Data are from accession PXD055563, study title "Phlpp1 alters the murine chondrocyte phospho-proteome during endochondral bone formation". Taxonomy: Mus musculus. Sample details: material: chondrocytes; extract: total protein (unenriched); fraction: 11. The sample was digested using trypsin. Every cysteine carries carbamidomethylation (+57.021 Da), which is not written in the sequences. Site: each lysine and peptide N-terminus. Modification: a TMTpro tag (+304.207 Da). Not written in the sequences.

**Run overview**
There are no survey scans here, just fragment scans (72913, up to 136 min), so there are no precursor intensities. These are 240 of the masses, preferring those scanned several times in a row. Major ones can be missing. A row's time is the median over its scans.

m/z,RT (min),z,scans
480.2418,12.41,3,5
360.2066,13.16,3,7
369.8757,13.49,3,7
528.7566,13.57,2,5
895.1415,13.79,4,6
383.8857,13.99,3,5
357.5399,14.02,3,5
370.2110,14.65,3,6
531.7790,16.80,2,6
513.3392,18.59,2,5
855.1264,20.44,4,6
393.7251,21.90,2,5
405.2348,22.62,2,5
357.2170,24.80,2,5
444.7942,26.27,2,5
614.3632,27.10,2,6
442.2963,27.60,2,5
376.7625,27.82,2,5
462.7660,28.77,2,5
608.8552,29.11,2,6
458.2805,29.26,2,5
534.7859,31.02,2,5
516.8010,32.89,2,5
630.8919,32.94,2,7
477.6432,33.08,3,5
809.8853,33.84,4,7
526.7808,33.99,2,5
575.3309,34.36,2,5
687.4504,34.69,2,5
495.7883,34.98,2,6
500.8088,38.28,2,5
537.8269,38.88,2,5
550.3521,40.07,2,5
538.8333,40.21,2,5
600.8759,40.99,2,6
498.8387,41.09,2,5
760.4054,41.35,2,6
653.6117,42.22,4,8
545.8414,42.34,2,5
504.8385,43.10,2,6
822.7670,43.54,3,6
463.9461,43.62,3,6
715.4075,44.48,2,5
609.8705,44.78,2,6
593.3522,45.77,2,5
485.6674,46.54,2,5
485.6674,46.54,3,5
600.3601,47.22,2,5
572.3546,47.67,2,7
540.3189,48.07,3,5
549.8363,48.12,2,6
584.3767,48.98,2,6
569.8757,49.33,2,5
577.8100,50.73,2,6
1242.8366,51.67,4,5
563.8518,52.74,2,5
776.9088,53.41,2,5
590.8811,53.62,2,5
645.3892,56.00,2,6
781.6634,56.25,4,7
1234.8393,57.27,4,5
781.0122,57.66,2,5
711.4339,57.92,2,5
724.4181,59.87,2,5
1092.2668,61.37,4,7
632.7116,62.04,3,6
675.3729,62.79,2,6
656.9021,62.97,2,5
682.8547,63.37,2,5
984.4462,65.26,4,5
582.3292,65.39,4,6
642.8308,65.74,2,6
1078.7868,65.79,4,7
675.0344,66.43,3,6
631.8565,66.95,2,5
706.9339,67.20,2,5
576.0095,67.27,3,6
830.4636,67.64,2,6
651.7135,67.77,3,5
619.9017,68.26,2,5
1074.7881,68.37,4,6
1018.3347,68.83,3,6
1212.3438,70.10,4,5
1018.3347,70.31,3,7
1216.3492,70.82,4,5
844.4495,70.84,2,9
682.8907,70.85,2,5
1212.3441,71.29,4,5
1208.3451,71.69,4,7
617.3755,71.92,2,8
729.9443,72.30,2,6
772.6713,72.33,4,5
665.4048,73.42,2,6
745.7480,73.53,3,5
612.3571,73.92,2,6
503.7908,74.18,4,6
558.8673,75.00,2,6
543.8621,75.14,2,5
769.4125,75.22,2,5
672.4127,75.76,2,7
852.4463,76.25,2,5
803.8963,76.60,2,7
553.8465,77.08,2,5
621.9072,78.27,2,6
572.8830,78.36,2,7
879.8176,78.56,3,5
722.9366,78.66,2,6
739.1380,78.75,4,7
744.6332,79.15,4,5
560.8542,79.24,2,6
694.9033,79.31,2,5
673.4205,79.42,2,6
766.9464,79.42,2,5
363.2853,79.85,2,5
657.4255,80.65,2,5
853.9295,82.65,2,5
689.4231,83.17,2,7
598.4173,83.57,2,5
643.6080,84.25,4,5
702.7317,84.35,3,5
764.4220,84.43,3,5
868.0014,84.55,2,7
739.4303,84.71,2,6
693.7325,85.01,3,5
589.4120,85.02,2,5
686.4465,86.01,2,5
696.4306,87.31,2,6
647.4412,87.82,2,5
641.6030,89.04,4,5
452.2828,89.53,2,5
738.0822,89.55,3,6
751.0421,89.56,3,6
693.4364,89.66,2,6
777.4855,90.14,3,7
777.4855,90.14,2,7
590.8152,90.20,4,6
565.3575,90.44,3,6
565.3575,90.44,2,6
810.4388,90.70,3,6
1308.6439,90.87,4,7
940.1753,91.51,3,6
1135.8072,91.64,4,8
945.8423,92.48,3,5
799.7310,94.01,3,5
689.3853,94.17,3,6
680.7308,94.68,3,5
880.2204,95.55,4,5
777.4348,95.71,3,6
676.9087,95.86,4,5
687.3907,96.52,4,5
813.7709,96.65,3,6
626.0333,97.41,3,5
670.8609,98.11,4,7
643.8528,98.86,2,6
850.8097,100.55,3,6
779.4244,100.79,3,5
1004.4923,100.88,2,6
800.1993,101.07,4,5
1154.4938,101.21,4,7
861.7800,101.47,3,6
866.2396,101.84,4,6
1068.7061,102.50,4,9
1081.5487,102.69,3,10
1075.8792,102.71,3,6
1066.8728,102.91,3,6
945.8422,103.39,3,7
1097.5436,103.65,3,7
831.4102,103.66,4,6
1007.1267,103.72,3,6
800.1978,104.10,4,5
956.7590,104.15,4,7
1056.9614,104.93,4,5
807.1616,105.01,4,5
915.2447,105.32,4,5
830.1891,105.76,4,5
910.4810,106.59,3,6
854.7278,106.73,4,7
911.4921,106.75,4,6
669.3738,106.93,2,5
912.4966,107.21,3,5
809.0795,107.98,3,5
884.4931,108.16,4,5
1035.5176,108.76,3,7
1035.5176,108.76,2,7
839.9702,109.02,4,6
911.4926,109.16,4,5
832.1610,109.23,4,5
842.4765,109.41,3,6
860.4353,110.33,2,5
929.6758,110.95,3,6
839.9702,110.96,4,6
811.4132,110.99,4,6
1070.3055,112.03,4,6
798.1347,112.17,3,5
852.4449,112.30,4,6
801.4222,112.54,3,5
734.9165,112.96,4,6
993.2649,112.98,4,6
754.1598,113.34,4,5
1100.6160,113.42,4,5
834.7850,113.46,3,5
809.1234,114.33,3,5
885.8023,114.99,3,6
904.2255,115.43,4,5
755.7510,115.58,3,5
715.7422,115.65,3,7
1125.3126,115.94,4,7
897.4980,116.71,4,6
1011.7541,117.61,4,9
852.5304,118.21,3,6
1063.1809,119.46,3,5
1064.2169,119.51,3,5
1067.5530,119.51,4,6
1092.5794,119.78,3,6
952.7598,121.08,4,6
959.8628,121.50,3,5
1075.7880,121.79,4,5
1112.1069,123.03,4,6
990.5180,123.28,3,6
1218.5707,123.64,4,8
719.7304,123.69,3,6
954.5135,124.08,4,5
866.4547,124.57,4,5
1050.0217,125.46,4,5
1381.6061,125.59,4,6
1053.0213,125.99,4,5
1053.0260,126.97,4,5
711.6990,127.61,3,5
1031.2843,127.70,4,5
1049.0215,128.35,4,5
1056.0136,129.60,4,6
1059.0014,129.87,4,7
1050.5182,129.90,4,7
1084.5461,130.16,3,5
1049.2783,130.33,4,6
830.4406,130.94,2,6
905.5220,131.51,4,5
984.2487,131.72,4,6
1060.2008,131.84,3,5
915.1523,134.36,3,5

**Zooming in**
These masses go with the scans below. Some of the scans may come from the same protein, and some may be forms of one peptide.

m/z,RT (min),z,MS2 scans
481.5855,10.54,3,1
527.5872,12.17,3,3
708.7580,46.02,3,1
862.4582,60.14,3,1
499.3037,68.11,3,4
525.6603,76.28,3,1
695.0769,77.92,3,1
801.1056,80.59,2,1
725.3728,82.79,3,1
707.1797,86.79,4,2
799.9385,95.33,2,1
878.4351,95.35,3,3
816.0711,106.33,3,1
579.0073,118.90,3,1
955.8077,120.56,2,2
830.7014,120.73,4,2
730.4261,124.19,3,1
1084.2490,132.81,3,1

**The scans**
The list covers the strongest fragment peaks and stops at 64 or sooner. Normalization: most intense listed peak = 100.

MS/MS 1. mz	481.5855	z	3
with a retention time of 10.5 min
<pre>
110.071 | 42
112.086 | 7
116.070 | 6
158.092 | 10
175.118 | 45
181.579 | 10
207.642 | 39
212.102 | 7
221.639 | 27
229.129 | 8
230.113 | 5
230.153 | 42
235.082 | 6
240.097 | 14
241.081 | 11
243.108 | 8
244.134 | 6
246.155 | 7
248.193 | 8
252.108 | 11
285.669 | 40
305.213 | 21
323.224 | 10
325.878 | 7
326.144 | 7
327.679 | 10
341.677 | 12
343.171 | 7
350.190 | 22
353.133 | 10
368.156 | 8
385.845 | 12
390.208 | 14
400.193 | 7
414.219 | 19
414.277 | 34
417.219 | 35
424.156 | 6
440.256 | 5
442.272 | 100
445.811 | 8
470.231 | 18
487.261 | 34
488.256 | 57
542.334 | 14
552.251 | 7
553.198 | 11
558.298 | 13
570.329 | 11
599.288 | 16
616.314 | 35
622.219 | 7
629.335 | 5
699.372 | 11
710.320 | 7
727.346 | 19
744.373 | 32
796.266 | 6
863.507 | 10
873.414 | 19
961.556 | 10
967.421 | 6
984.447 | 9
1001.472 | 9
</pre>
Peak assignments:
- 110.071: Imm-H
- 112.086: Imm-R-17
- 158.092: y1-17
- 175.118: y1
- 221.639: b1^2
- 229.129: y2-17
- 243.108: internal AGN
- 246.155: y2
- 285.669: b2^2
- 305.213: tag ion
- 341.677: b3-17^2
- 343.171: y3-17
- 350.190: b3^2
- 400.193: y4-17
- 414.219: b4^2
- 414.277: a1
- 417.219: y4
- 442.272: b1
- 488.256: y5
- 542.334: a2
- 570.329: b2
- 599.288: y6-17
- 616.314: y6
- 699.372: b3
- 727.346: y7-17
- 744.373: y7
- 873.414: y8
- 984.447: y9-17
- 1001.472: y9
Proposed sequence: HQEQQAGNAR 99%

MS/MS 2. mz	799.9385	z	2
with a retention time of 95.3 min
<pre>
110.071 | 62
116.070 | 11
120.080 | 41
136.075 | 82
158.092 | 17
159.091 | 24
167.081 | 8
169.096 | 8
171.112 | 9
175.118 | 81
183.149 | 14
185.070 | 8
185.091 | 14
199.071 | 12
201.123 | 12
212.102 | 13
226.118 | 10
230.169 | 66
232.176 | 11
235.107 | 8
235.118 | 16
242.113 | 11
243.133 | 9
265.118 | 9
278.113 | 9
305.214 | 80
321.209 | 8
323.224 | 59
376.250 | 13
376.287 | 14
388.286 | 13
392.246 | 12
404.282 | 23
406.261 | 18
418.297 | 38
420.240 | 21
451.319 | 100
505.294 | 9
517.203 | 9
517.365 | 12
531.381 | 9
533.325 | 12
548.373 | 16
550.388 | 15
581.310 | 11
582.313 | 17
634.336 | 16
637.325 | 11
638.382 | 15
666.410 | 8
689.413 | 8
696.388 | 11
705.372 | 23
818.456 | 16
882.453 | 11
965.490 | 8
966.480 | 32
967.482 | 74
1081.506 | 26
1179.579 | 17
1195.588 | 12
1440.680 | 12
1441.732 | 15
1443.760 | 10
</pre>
Peak assignments: none
Proposed sequence: unknown

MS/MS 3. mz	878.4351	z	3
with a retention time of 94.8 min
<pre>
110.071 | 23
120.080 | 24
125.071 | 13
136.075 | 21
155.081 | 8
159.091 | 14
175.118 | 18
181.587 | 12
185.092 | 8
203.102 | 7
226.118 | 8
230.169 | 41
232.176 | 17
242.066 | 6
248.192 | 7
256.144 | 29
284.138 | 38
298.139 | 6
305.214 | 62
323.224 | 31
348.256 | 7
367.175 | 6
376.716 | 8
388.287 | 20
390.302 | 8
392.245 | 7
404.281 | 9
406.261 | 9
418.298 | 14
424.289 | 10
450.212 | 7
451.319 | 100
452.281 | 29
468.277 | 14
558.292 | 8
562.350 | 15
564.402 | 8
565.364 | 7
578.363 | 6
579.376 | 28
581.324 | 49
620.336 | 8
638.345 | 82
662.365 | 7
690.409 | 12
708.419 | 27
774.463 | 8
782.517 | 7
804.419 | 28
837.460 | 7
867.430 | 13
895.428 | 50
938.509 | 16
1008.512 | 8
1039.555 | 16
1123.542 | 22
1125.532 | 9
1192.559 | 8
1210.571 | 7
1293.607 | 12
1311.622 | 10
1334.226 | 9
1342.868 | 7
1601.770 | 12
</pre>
Peak assignments:
- 120.080: Imm-F
- 155.081: internal GP
- 159.091: Imm-W
- 185.092: internal TT-18
- 203.102: internal TT
- 256.144: internal PW-28
- 284.138: internal PW
- 305.214: tag ion
- 424.289: a1
- 451.319: y1
- 452.281: b1
- 562.350: y2-17
- 579.376: y2
- 581.324: b2
- 620.336: b3-18
- 638.345: b3
- 690.409: y3-18
- 708.419: y3
- 837.460: y4
- 867.430: a5
- 895.428: b5
- 938.509: y5
- 1008.512: b6
- 1039.555: y6
- 1123.542: b7
- 1192.559: b8-18
- 1210.571: b8
- 1293.607: b9-18
- 1311.622: b9
Proposed sequence: FEGPCIDSTPWTTEEQK 90%

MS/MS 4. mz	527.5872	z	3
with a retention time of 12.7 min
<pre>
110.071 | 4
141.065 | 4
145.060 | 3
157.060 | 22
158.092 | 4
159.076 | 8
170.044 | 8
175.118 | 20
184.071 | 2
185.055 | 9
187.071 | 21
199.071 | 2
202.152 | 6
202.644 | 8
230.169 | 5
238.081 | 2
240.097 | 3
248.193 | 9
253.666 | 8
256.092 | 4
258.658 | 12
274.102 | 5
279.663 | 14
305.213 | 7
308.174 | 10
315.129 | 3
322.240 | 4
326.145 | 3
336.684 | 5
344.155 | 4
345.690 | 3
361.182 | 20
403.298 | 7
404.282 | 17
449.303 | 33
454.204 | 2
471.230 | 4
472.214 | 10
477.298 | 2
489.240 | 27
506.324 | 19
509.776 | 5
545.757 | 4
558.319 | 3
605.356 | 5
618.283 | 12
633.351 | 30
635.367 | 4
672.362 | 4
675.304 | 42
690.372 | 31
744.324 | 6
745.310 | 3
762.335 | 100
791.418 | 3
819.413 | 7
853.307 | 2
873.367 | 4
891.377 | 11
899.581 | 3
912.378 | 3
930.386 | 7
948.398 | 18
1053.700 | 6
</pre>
Peak assignments:
- 158.092: y1-17
- 175.118: y1
- 305.213: tag ion
- 404.282: b1
- 558.319: b3-18
- 672.362: b4-18
- 690.372: b4
- 873.367: y7-18
- 891.377: y7
Proposed sequence: VDGNPLACDCR 35%

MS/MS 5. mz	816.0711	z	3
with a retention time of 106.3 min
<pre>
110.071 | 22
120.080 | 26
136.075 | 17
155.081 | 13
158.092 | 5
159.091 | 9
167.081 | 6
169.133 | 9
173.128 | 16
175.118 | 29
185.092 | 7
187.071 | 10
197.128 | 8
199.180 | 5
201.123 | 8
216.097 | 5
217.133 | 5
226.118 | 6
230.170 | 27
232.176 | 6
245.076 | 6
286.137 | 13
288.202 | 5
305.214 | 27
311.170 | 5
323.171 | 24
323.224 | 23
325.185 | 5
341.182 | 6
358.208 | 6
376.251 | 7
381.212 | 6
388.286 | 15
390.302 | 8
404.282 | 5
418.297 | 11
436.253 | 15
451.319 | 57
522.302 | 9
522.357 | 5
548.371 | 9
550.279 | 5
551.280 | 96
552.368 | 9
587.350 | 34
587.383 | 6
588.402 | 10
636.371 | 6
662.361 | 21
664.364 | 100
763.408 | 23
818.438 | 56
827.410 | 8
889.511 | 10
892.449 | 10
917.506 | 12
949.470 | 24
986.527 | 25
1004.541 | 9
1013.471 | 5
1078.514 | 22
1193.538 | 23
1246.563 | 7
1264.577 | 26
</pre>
Peak assignments:
- 120.080: Imm-F
- 158.092: y1-17
- 175.118: y1
- 288.202: y2
- 305.214: tag ion
- 341.182: internal PGVS
- 358.208: y3-17
- 436.253: b1
- 522.302: y4
- 551.280: b2
- 636.371: a3
- 662.361: y6-64
- 664.364: b3
- 763.408: y7-64
- 818.438: b5
- 827.410: y7
- 889.511: a6
- 892.449: y8-64
- 917.506: b6
- 949.470: y9-64
- 986.527: b7-18
- 1004.541: b7
- 1013.471: y9
- 1078.514: y10-64
- 1193.538: y11-64
- 1264.577: y12-64
Proposed sequence: MDLPGVSIADEGETGM(+15.99)FSLR selected as M+1 99%

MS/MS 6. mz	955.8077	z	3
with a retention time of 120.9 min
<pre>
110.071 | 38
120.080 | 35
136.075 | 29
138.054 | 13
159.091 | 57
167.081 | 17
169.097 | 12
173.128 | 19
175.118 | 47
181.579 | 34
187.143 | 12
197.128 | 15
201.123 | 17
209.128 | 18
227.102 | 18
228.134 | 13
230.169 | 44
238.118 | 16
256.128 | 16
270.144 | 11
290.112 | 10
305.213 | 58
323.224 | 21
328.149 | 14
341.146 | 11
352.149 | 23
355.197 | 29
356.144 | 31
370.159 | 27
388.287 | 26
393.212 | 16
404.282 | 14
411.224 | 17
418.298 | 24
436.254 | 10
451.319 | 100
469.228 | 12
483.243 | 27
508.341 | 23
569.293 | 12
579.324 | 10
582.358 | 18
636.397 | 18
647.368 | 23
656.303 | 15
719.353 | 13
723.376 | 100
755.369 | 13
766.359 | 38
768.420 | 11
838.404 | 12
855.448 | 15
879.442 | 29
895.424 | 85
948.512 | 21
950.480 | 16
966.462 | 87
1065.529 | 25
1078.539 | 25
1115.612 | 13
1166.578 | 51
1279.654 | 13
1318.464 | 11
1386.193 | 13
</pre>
Peak assignments: none
Proposed sequence: unassigned

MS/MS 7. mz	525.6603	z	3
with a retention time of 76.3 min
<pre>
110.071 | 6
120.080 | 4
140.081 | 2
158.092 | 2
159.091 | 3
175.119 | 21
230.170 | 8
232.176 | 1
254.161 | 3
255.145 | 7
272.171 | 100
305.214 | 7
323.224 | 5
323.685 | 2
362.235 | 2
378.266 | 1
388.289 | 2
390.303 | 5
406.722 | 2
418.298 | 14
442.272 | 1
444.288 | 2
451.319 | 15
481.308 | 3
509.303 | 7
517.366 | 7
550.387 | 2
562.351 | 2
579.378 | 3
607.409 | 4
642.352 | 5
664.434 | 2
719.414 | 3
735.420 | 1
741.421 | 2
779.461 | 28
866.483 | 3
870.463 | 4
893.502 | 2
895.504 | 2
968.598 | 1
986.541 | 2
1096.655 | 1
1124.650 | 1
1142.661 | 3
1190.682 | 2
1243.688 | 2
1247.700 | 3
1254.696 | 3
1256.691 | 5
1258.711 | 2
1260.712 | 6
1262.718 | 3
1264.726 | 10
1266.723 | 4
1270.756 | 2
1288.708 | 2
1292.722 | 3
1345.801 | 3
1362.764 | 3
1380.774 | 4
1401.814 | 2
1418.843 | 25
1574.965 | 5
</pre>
Peak assignments:
- 120.080: Imm-F
- 305.214: tag ion
- 451.319: y1
- 562.351: y2-17
- 579.378: y2
- 719.414: b3-17
- 866.483: b4-17
- 1096.655: a6
- 1124.650: b6
- 1574.965: precursor
Proposed sequence: RFQFLQK 90%

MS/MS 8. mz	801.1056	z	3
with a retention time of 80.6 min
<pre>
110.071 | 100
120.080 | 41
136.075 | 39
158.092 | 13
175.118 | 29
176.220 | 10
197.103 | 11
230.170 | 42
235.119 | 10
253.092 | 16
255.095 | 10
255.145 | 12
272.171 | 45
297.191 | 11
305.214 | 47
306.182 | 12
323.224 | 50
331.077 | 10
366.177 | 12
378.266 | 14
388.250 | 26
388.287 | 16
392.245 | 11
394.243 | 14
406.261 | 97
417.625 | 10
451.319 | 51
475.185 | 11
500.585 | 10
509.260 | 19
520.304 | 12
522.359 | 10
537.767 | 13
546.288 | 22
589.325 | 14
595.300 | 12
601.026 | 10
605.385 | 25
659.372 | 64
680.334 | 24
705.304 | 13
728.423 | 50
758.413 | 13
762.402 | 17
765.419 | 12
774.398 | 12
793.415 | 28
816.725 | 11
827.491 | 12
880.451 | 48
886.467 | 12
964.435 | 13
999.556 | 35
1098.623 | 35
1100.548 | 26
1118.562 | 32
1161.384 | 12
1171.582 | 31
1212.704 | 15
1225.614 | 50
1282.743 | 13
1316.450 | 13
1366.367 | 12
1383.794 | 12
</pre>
Peak assignments:
- 110.071: Imm-H
- 158.092: y1-17
- 175.118: y1
- 255.145: y2-17
- 272.171: y2
- 305.214: tag ion
- 392.245: b1
- 509.260: b6^2
- 520.304: b2
- 595.300: b8^2
- 680.334: b3
- 758.413: y7
- 765.419: a4
- 793.415: b4
- 880.451: b5
- 886.467: y8
- 999.556: y9
- 1098.623: y10
- 1100.548: b7-18
- 1118.562: b7
- 1171.582: b8-18
- 1282.743: y12
- 1383.794: y13
Proposed sequence: SQCISHTALVLQGSLTQPR selected as M+1 99%

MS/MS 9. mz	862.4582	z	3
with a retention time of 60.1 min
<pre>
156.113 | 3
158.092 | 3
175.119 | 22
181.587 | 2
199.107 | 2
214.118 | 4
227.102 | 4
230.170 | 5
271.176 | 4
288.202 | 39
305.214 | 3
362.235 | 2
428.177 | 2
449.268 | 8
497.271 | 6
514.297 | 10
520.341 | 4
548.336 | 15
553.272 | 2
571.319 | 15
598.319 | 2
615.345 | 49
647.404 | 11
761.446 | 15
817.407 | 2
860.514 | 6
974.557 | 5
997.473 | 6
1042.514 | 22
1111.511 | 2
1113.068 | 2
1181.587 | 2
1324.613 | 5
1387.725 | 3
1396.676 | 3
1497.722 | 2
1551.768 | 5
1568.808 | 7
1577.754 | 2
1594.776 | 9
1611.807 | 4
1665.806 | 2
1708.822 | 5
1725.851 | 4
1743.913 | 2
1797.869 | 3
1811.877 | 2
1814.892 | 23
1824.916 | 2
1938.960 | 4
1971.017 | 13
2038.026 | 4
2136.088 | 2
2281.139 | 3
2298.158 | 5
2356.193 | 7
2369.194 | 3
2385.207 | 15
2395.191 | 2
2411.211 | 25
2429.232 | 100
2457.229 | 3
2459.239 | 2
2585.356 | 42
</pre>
Peak assignments:
- 158.092: y1-17
- 175.119: y1
- 199.107: internal PT
- 214.118: internal VN
- 227.102: internal PE
- 271.176: y2-17
- 288.202: y2
- 305.214: tag ion
- 362.235: b1
- 428.177: internal PQSD
- 449.268: b2
- 497.271: y4-17
- 514.297: y4
- 520.341: a3
- 548.336: b3
- 598.319: y5-17
- 615.345: y5
- 647.404: b4
- 761.446: b5
- 817.407: y7
- 860.514: b6
- 974.557: b7
- 1042.514: y9
- 1181.587: y10-17
- 1396.676: y12-17
- 1497.722: y13-17
- 1594.776: y14-17
- 1611.807: y14
- 1708.822: y15-17
- 1725.851: y15
- 1824.916: y16
- 1938.960: y17
- 1971.017: b16
- 2038.026: y18
- 2281.139: b19-17
- 2298.158: b19
- 2585.356: precursor
Proposed sequence: GSVVNVNPTNTRPQSDTPEIR 99%

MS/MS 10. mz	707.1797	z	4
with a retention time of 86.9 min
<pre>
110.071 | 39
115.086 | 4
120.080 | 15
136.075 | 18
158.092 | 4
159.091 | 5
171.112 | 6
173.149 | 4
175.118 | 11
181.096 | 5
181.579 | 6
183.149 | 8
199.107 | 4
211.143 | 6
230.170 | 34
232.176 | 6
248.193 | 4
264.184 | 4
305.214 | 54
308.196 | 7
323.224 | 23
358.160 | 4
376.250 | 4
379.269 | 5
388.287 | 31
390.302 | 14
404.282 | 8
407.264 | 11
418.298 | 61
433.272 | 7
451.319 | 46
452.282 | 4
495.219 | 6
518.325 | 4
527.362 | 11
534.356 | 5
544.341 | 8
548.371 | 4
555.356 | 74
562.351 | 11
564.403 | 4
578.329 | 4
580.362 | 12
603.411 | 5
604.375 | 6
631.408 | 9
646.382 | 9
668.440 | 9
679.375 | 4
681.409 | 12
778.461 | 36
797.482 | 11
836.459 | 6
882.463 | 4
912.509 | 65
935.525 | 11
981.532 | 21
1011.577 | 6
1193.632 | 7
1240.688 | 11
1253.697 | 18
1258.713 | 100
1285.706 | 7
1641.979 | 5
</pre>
Peak assignments:
- 110.071: Imm-H
- 171.112: internal PT-28
- 181.096: internal PT-18
- 183.149: internal PI-28
- 199.107: internal PT
- 211.143: internal PI
- 305.214: tag ion
- 308.196: internal PPI
- 358.160: internal IED
- 390.302: a1
- 407.264: internal PPIV
- 418.298: b1
- 451.319: y1
- 495.219: internal HIED
- 527.362: a2
- 534.356: internal TK
- 544.341: y7^2
- 555.356: b2
- 562.351: y2-18
- 580.362: y2
- 631.408: internal PTK
- 668.440: b3
- 681.409: y3
- 778.461: y4
- 797.482: b4
- 912.509: b5
- 1011.577: b6
- 1641.979: b9
Proposed sequence: LHIEDVPTKPPIVPTEK 99%

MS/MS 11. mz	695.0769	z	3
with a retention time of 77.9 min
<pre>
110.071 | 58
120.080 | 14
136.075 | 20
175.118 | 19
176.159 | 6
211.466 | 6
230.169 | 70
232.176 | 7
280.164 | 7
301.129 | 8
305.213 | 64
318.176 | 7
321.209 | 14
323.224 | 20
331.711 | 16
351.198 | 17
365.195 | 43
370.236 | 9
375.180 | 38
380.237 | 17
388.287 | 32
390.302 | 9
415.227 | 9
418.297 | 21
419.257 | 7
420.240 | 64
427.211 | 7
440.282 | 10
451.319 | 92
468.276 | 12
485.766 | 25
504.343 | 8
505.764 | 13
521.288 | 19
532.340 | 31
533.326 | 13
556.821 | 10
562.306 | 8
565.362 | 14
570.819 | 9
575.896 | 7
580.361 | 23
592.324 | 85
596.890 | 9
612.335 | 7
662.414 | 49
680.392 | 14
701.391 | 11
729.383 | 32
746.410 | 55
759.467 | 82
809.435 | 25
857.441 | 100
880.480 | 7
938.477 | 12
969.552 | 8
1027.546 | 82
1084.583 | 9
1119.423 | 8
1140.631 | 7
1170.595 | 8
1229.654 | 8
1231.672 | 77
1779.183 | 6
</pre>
Peak assignments:
- 110.071: Imm-H
- 305.213: tag ion
- 331.711: y3^2
- 365.195: b4^2
- 380.237: y4^2
- 420.240: b1
- 451.319: y1
- 485.766: b6^2
- 505.764: b7-17^2
- 521.288: b2
- 562.306: b8-17^2
- 565.362: y2
- 570.819: b8^2
- 592.324: b3
- 662.414: y3
- 701.391: a4
- 729.383: b4
- 759.467: y4
- 857.441: b5
- 1027.546: b7
- 1140.631: b8
Proposed sequence: DTAHQLGLLAPPNK 99%

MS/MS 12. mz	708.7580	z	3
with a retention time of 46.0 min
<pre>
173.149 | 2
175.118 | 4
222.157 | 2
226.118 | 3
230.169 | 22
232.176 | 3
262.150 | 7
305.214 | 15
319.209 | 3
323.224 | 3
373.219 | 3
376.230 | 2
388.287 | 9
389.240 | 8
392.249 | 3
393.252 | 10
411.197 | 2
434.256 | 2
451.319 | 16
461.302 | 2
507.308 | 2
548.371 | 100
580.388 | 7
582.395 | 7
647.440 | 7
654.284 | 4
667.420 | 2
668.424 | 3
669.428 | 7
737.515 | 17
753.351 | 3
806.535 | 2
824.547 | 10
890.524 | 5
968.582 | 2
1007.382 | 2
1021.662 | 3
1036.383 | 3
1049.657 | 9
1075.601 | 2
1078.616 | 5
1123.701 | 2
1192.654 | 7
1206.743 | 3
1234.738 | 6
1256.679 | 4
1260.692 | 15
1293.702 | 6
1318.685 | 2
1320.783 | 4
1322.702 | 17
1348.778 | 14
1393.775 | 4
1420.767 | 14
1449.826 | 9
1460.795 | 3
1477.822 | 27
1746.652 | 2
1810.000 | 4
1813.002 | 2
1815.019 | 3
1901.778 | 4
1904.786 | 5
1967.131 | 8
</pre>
Peak assignments:
- 226.118: internal PQ
- 305.214: tag ion
- 411.197: internal PQGQ
- 451.319: y1
- 461.302: b3^2
- 548.371: y2
- 647.440: y3
- 654.284: internal PQGQNE
- 737.515: b1
- 806.535: b2-18
- 824.547: b2
- 890.524: y5
- 1021.662: a4
- 1049.657: b4
- 1075.601: y7
- 1206.743: a6
- 1234.738: b6
- 1320.783: a7
- 1348.778: b7
- 1449.826: a8
- 1460.795: b8-17
- 1477.822: b8
Proposed sequence: KSPQGQNEVPK 99%

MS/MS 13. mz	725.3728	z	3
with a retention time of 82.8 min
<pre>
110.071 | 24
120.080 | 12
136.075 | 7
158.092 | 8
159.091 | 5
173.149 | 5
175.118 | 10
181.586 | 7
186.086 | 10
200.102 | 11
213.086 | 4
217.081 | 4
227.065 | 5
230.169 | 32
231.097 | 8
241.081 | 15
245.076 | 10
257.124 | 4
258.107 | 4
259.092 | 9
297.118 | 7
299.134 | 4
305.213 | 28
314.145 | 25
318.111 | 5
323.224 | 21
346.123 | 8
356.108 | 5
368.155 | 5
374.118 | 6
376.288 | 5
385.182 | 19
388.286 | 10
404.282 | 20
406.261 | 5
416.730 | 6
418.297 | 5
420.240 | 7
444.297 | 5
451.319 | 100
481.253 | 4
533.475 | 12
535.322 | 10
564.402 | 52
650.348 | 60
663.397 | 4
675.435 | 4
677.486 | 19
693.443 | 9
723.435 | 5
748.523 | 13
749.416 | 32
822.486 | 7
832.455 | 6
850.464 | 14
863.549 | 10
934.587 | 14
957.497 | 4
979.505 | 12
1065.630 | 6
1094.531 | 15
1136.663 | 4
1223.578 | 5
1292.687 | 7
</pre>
Peak assignments:
- 213.086: internal TE-18
- 217.081: internal ED-28
- 227.065: internal ED-18
- 231.097: internal TE
- 241.081: internal EE-18
- 245.076: internal ED
- 259.092: internal EE
- 305.213: tag ion
- 346.123: internal TED
- 356.108: internal EDE-18
- 374.118: internal EDE
- 376.288: a1
- 404.282: b1
- 451.319: y1
- 535.322: b2
- 564.402: y2
- 650.348: b3
- 675.435: y3-18
- 693.443: y3
- 749.416: b4
- 822.486: y4
- 832.455: b5-18
- 850.464: b5
- 979.505: b6
- 1094.531: b7
- 1223.578: b8
Proposed sequence: VMDVTEDEEEEIK 99%

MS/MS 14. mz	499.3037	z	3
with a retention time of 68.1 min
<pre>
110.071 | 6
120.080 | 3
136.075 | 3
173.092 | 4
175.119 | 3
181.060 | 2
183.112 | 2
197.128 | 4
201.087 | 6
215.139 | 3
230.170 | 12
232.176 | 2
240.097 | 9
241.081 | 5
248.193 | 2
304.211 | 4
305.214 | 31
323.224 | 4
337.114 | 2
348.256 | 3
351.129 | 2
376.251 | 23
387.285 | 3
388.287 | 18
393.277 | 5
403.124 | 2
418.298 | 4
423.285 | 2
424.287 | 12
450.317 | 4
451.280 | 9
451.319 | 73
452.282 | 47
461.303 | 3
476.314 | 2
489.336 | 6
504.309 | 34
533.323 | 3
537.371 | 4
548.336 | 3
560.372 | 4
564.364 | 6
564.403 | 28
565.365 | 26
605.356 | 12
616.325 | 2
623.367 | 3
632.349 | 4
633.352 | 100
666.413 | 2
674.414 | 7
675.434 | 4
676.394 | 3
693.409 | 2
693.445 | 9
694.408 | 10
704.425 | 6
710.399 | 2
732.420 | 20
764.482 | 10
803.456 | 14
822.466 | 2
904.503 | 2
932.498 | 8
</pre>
Peak assignments:
- 173.092: internal AE-28
- 201.087: internal AE
- 305.214: tag ion
- 348.256: a1
- 376.251: b1
- 451.319: y1
- 476.314: a2
- 504.309: b2
- 564.403: y2
- 605.356: a3
- 616.325: b3-17
- 633.352: b3
- 675.434: y3-18
- 693.445: y3
- 704.425: a4
- 732.420: b4
- 764.482: y4
- 803.456: b5
- 904.503: a6
- 932.498: b6
Proposed sequence: AQEVAELK 99%

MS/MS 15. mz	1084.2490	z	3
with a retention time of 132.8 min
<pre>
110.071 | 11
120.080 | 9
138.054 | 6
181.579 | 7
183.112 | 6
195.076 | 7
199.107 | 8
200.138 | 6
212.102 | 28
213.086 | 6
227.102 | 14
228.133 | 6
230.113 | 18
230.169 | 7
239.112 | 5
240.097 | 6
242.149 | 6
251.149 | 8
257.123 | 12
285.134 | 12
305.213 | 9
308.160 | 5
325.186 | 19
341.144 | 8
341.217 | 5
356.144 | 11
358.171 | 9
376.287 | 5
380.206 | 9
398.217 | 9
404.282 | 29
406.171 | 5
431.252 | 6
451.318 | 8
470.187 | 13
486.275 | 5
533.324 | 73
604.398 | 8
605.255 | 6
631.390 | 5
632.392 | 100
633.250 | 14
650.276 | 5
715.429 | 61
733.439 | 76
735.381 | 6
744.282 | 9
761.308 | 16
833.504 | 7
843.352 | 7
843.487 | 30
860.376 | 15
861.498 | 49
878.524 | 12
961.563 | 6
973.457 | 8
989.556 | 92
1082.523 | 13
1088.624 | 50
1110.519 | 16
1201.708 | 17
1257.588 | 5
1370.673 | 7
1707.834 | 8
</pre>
Peak assignments:
- 110.071: Imm-H
- 120.080: Imm-F
- 199.107: internal PE-28
- 200.138: internal QV-28
- 212.102: internal TQ-18
- 227.102: internal PE
- 228.133: internal QV
- 230.113: internal TQ
- 242.149: internal LQ
- 251.149: internal LH
- 257.123: internal QQ
- 285.134: internal HF
- 305.213: tag ion
- 341.217: internal QVL
- 356.144: internal PEE
- 358.171: internal TQQ
- 376.287: a1
- 398.217: internal LHF
- 404.282: b1
- 406.171: internal NYQ
- 470.187: internal PEEN
- 533.324: b2
- 604.398: a3
- 632.392: b3
- 633.250: internal PEENY
- 715.429: b4-18
- 733.439: b4
- 735.381: y6
- 761.308: internal PEENYQ
- 833.504: a5
- 843.487: b5-18
- 861.498: b5
- 961.563: a6
- 989.556: b6
- 1088.624: b7
- 1201.708: b8
- 1707.834: y14
Proposed sequence: VEVTQQVLQTLPEENYQVLHFLTAF 90%

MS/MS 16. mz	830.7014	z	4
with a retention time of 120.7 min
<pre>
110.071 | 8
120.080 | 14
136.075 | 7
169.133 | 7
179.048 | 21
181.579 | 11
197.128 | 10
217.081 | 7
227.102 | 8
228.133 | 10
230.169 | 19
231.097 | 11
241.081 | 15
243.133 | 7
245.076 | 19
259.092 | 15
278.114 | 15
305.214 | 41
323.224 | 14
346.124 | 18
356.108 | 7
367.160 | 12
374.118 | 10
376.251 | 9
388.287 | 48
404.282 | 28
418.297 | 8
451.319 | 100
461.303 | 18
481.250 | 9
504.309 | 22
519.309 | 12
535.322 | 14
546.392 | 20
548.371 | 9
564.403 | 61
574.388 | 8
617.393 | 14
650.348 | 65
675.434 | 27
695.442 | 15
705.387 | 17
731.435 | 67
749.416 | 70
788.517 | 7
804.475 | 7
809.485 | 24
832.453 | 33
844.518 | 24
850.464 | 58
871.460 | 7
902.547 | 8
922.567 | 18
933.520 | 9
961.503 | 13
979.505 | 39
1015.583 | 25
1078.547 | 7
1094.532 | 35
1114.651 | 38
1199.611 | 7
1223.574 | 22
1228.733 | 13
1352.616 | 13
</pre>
Compared with scan 13, the neutral mass is about 1145.68 Da heavier. Recurring here: scan 13's b3, b4, b5, b6, b7, b8, y1 and y2.
Peak assignments:
- 217.081: internal ED-28
- 228.133: internal IN
- 231.097: internal TE
- 241.081: internal EE-18
- 243.133: internal EI
- 245.076: internal ED
- 259.092: internal EE
- 305.214: tag ion
- 346.124: internal TED
- 356.108: internal EDE-18
- 374.118: internal EDE
- 404.282: b1
- 451.319: y1
- 535.322: b2
- 546.392: y2-18
- 564.403: y2
- 650.348: b3
- 675.434: internal EIK
- 695.442: y3
- 749.416: b4
- 788.517: internal EIKL
- 804.475: internal EEIK
- 809.485: y4
- 832.453: b5-18
- 850.464: b5
- 922.567: y5
- 961.503: b6-18
- 979.505: b6
- 1078.547: b13^2
- 1094.532: b7
- 1199.611: b15^2
- 1223.574: b8
- 1352.616: b9
Proposed sequence: VMDVTEDEEEEIKLEINMLK 99%

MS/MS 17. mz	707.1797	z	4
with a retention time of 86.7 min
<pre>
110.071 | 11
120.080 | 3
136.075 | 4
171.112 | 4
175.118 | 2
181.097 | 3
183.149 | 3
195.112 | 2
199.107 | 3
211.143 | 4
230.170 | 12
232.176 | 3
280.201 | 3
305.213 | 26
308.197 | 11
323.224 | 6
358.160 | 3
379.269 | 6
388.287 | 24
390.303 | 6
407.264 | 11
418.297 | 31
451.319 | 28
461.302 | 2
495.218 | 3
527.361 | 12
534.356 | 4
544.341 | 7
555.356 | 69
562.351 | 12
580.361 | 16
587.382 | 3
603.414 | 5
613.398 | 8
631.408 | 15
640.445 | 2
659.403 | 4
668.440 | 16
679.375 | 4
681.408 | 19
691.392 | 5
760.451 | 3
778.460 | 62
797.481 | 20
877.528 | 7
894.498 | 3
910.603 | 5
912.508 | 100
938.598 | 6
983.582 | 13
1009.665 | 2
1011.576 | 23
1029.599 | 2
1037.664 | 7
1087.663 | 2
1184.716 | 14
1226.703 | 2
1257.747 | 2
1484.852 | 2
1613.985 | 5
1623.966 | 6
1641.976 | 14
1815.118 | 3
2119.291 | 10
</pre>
Same precursor as scan 10 and at about the same time. Recurring here: that scan's b5, b6, b9, y1, y2, y3, y4 and y7^2.
Peak assignments:
- 110.071: Imm-H
- 171.112: internal PT-28
- 181.097: internal PT-18
- 183.149: internal PI-28
- 195.112: internal PP
- 199.107: internal PT
- 211.143: internal PI
- 305.213: tag ion
- 308.197: internal PPI
- 358.160: internal IED
- 390.303: a1
- 407.264: internal PPIV
- 418.297: b1
- 451.319: y1
- 495.218: internal HIED
- 527.361: a2
- 534.356: internal TK
- 544.341: y7^2
- 555.356: b2
- 562.351: y2-18
- 580.361: y2
- 613.398: internal PTK-18
- 631.408: internal PTK
- 640.445: a3
- 668.440: b3
- 681.408: y3
- 760.451: y4-18
- 778.460: y4
- 797.481: b4
- 877.528: y5
- 894.498: b5-18
- 912.508: b5
- 938.598: internal PTKPPI
- 983.582: a6
- 1011.576: b6
- 1087.663: y7
- 1184.716: y8
- 1613.985: a9
- 1623.966: b9-18
- 1641.976: b9
- 1815.118: y11
Proposed sequence: LHIEDVPTKPPIVPTEK 99%

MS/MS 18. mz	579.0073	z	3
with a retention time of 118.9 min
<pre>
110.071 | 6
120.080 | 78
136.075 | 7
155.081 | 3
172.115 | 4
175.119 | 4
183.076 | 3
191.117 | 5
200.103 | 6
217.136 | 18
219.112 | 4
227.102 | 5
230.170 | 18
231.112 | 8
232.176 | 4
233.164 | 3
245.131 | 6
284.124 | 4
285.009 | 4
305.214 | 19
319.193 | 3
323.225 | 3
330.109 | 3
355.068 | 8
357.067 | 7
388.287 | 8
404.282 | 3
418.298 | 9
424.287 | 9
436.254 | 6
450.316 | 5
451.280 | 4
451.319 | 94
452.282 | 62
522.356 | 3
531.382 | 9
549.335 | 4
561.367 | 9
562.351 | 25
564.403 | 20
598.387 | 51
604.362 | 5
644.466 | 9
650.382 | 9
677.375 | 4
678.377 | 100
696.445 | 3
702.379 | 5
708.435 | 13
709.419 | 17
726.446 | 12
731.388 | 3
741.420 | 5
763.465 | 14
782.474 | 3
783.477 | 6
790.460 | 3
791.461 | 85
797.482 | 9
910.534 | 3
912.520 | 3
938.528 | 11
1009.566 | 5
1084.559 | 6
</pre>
Peak assignments:
- 120.080: Imm-F
- 191.117: internal FA-28
- 200.103: internal AQ
- 219.112: internal FA
- 227.102: internal PE
- 305.214: tag ion
- 424.287: a1
- 451.319: y1
- 452.282: b1
- 549.335: b2
- 598.387: y2
- 650.382: a3
- 678.377: b3
- 708.435: y3-18
- 709.419: y3-17
- 726.446: y3
- 763.465: a4
- 791.461: b4
- 797.482: y4
- 910.534: a5
- 938.528: b5
- 1009.566: b6
Proposed sequence: FPELFAQFK 99%

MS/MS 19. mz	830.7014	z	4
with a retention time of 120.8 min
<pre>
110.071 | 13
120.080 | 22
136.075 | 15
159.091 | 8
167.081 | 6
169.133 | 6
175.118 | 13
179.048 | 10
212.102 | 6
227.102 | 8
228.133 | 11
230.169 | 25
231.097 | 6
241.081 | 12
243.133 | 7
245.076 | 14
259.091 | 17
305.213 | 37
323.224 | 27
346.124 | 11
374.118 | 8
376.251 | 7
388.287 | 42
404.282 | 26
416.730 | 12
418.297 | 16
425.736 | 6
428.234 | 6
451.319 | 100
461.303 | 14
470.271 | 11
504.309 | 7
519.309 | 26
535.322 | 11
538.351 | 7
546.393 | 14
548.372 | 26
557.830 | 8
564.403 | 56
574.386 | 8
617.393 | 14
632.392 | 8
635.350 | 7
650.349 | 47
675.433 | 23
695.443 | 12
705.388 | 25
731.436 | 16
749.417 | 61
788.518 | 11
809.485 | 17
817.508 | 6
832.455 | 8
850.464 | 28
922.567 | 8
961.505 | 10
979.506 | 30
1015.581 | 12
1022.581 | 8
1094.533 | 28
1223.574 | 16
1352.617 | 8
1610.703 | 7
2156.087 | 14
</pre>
Same precursor as scan 16 and at about the same time. Recurring here: that scan's b7, b8, b9, y1, y2, y3, y4 and y5.
Peak assignments:
- 228.133: internal IN
- 231.097: internal TE
- 241.081: internal EE-18
- 243.133: internal EI
- 245.076: internal ED
- 259.091: internal EE
- 305.213: tag ion
- 346.124: internal TED
- 374.118: internal EDE
- 404.282: b1
- 451.319: y1
- 535.322: b2
- 546.393: y2-18
- 564.403: y2
- 650.349: b3
- 675.433: internal EIK
- 695.443: y3
- 749.417: b4
- 788.518: internal EIKL
- 809.485: y4
- 832.455: b5-18
- 850.464: b5
- 922.567: y5
- 979.506: b6
- 1094.533: b7
- 1223.574: b8
- 1352.617: b9
- 1610.703: b11
- 2156.087: b13
Proposed sequence: VMDVTEDEEEEIKLEINMLK 99%

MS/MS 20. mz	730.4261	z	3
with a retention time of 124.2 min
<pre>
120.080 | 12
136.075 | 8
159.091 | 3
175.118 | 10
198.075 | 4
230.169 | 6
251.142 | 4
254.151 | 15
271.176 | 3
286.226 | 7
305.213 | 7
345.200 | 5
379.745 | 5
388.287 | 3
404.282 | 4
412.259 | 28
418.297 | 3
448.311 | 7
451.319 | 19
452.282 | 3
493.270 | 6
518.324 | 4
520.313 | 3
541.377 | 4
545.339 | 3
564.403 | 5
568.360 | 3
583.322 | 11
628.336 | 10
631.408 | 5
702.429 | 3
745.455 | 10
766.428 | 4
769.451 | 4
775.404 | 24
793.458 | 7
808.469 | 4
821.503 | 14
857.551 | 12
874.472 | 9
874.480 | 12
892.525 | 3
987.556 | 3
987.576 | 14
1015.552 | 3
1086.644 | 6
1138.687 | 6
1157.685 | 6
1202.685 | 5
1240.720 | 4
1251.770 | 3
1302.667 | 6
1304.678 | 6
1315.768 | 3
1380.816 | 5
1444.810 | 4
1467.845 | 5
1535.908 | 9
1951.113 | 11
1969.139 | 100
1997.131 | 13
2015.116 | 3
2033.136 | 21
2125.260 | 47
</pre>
Peak assignments:
- 175.118: y1
- 271.176: y2-17
- 305.213: tag ion
- 545.339: y5
- 745.455: y7
- 766.428: b11^2
- 769.451: b4-17
- 987.576: y9
- 1015.552: b6-17
- 1086.644: y10
- 1138.687: b8-64
- 1157.685: y11
- 1202.685: b8
- 1240.720: y12-64
- 1251.770: b9-64
- 1315.768: b9
- 1380.816: b10-64
- 1444.810: b10
- 1467.845: b11-64
- 1535.908: y15-64
- 1997.131: b16-18
Proposed sequence: ERPVVM(+15.99)AVLESLTGVLR 99%

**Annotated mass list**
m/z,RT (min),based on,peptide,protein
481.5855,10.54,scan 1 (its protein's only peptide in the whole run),HQEQQAGNAR,Zfp9 (rests on one peptide)
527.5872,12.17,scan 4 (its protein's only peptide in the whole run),VDGNPLACDCR (only a guess),"Lingo3, if the peptide is right (rests on one peptide)"
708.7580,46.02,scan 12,KSPQGQNEVPK,Ftsj3
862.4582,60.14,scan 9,GSVVNVNPTNTRPQSDTPEIR,non-specific serine/threonine protein kinase (Q6ZQ68)
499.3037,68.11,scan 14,AQEVAELK,Ftsj3
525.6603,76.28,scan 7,RFQFLQK,Ftsj3
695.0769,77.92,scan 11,DTAHQLGLLAPPNK,Osmr
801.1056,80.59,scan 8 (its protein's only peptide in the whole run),SQCISHTALVLQGSLTQPR selected as M+1,Ube4b (rests on one peptide)
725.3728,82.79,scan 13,VMDVTEDEEEEIK,non-specific serine/threonine protein kinase (Q6ZQ68)
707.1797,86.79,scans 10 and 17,LHIEDVPTKPPIVPTEK,Osmr
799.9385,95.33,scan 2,unassigned,-
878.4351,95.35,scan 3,FEGPCIDSTPWTTEEQK,Dnajc2
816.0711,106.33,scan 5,MDLPGVSIADEGETGM(+15.99)FSLR selected as M+1,Ftsj3
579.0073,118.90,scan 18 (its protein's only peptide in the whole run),FPELFAQFK,Sin3b (rests on one peptide)
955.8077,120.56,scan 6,unassigned,-
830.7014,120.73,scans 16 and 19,VMDVTEDEEEEIKLEINMLK,non-specific serine/threonine protein kinase (Q6ZQ68)
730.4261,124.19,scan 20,ERPVVM(+15.99)AVLESLTGVLR,Ipo4
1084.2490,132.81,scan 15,VEVTQQVLQTLPEENYQVLHFLTAF,Arhgap1

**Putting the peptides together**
- Scans 5, 7, 12 and 14: 4 peptides of pre-rRNA 2'-O-ribose RNA methyltransferase FTSJ3 (Ftsj3, Q9DBE9). These scans cover residues 38-44, 375-382, 403-422 and 575-585 of its 838 residues.
- Scans 9, 13, 16 and 19: 3 peptides of non-specific serine/threonine protein kinase (mKIAA0687, Q6ZQ68). These scans cover residues 18-37 and 915-935 of its 1255 residues.
- Scans 10, 11 and 17: 2 peptides of Oncostatin-M-specific receptor subunit beta (Osmr, O70458). These scans cover residues 822-838 and 873-886 of its 971 residues.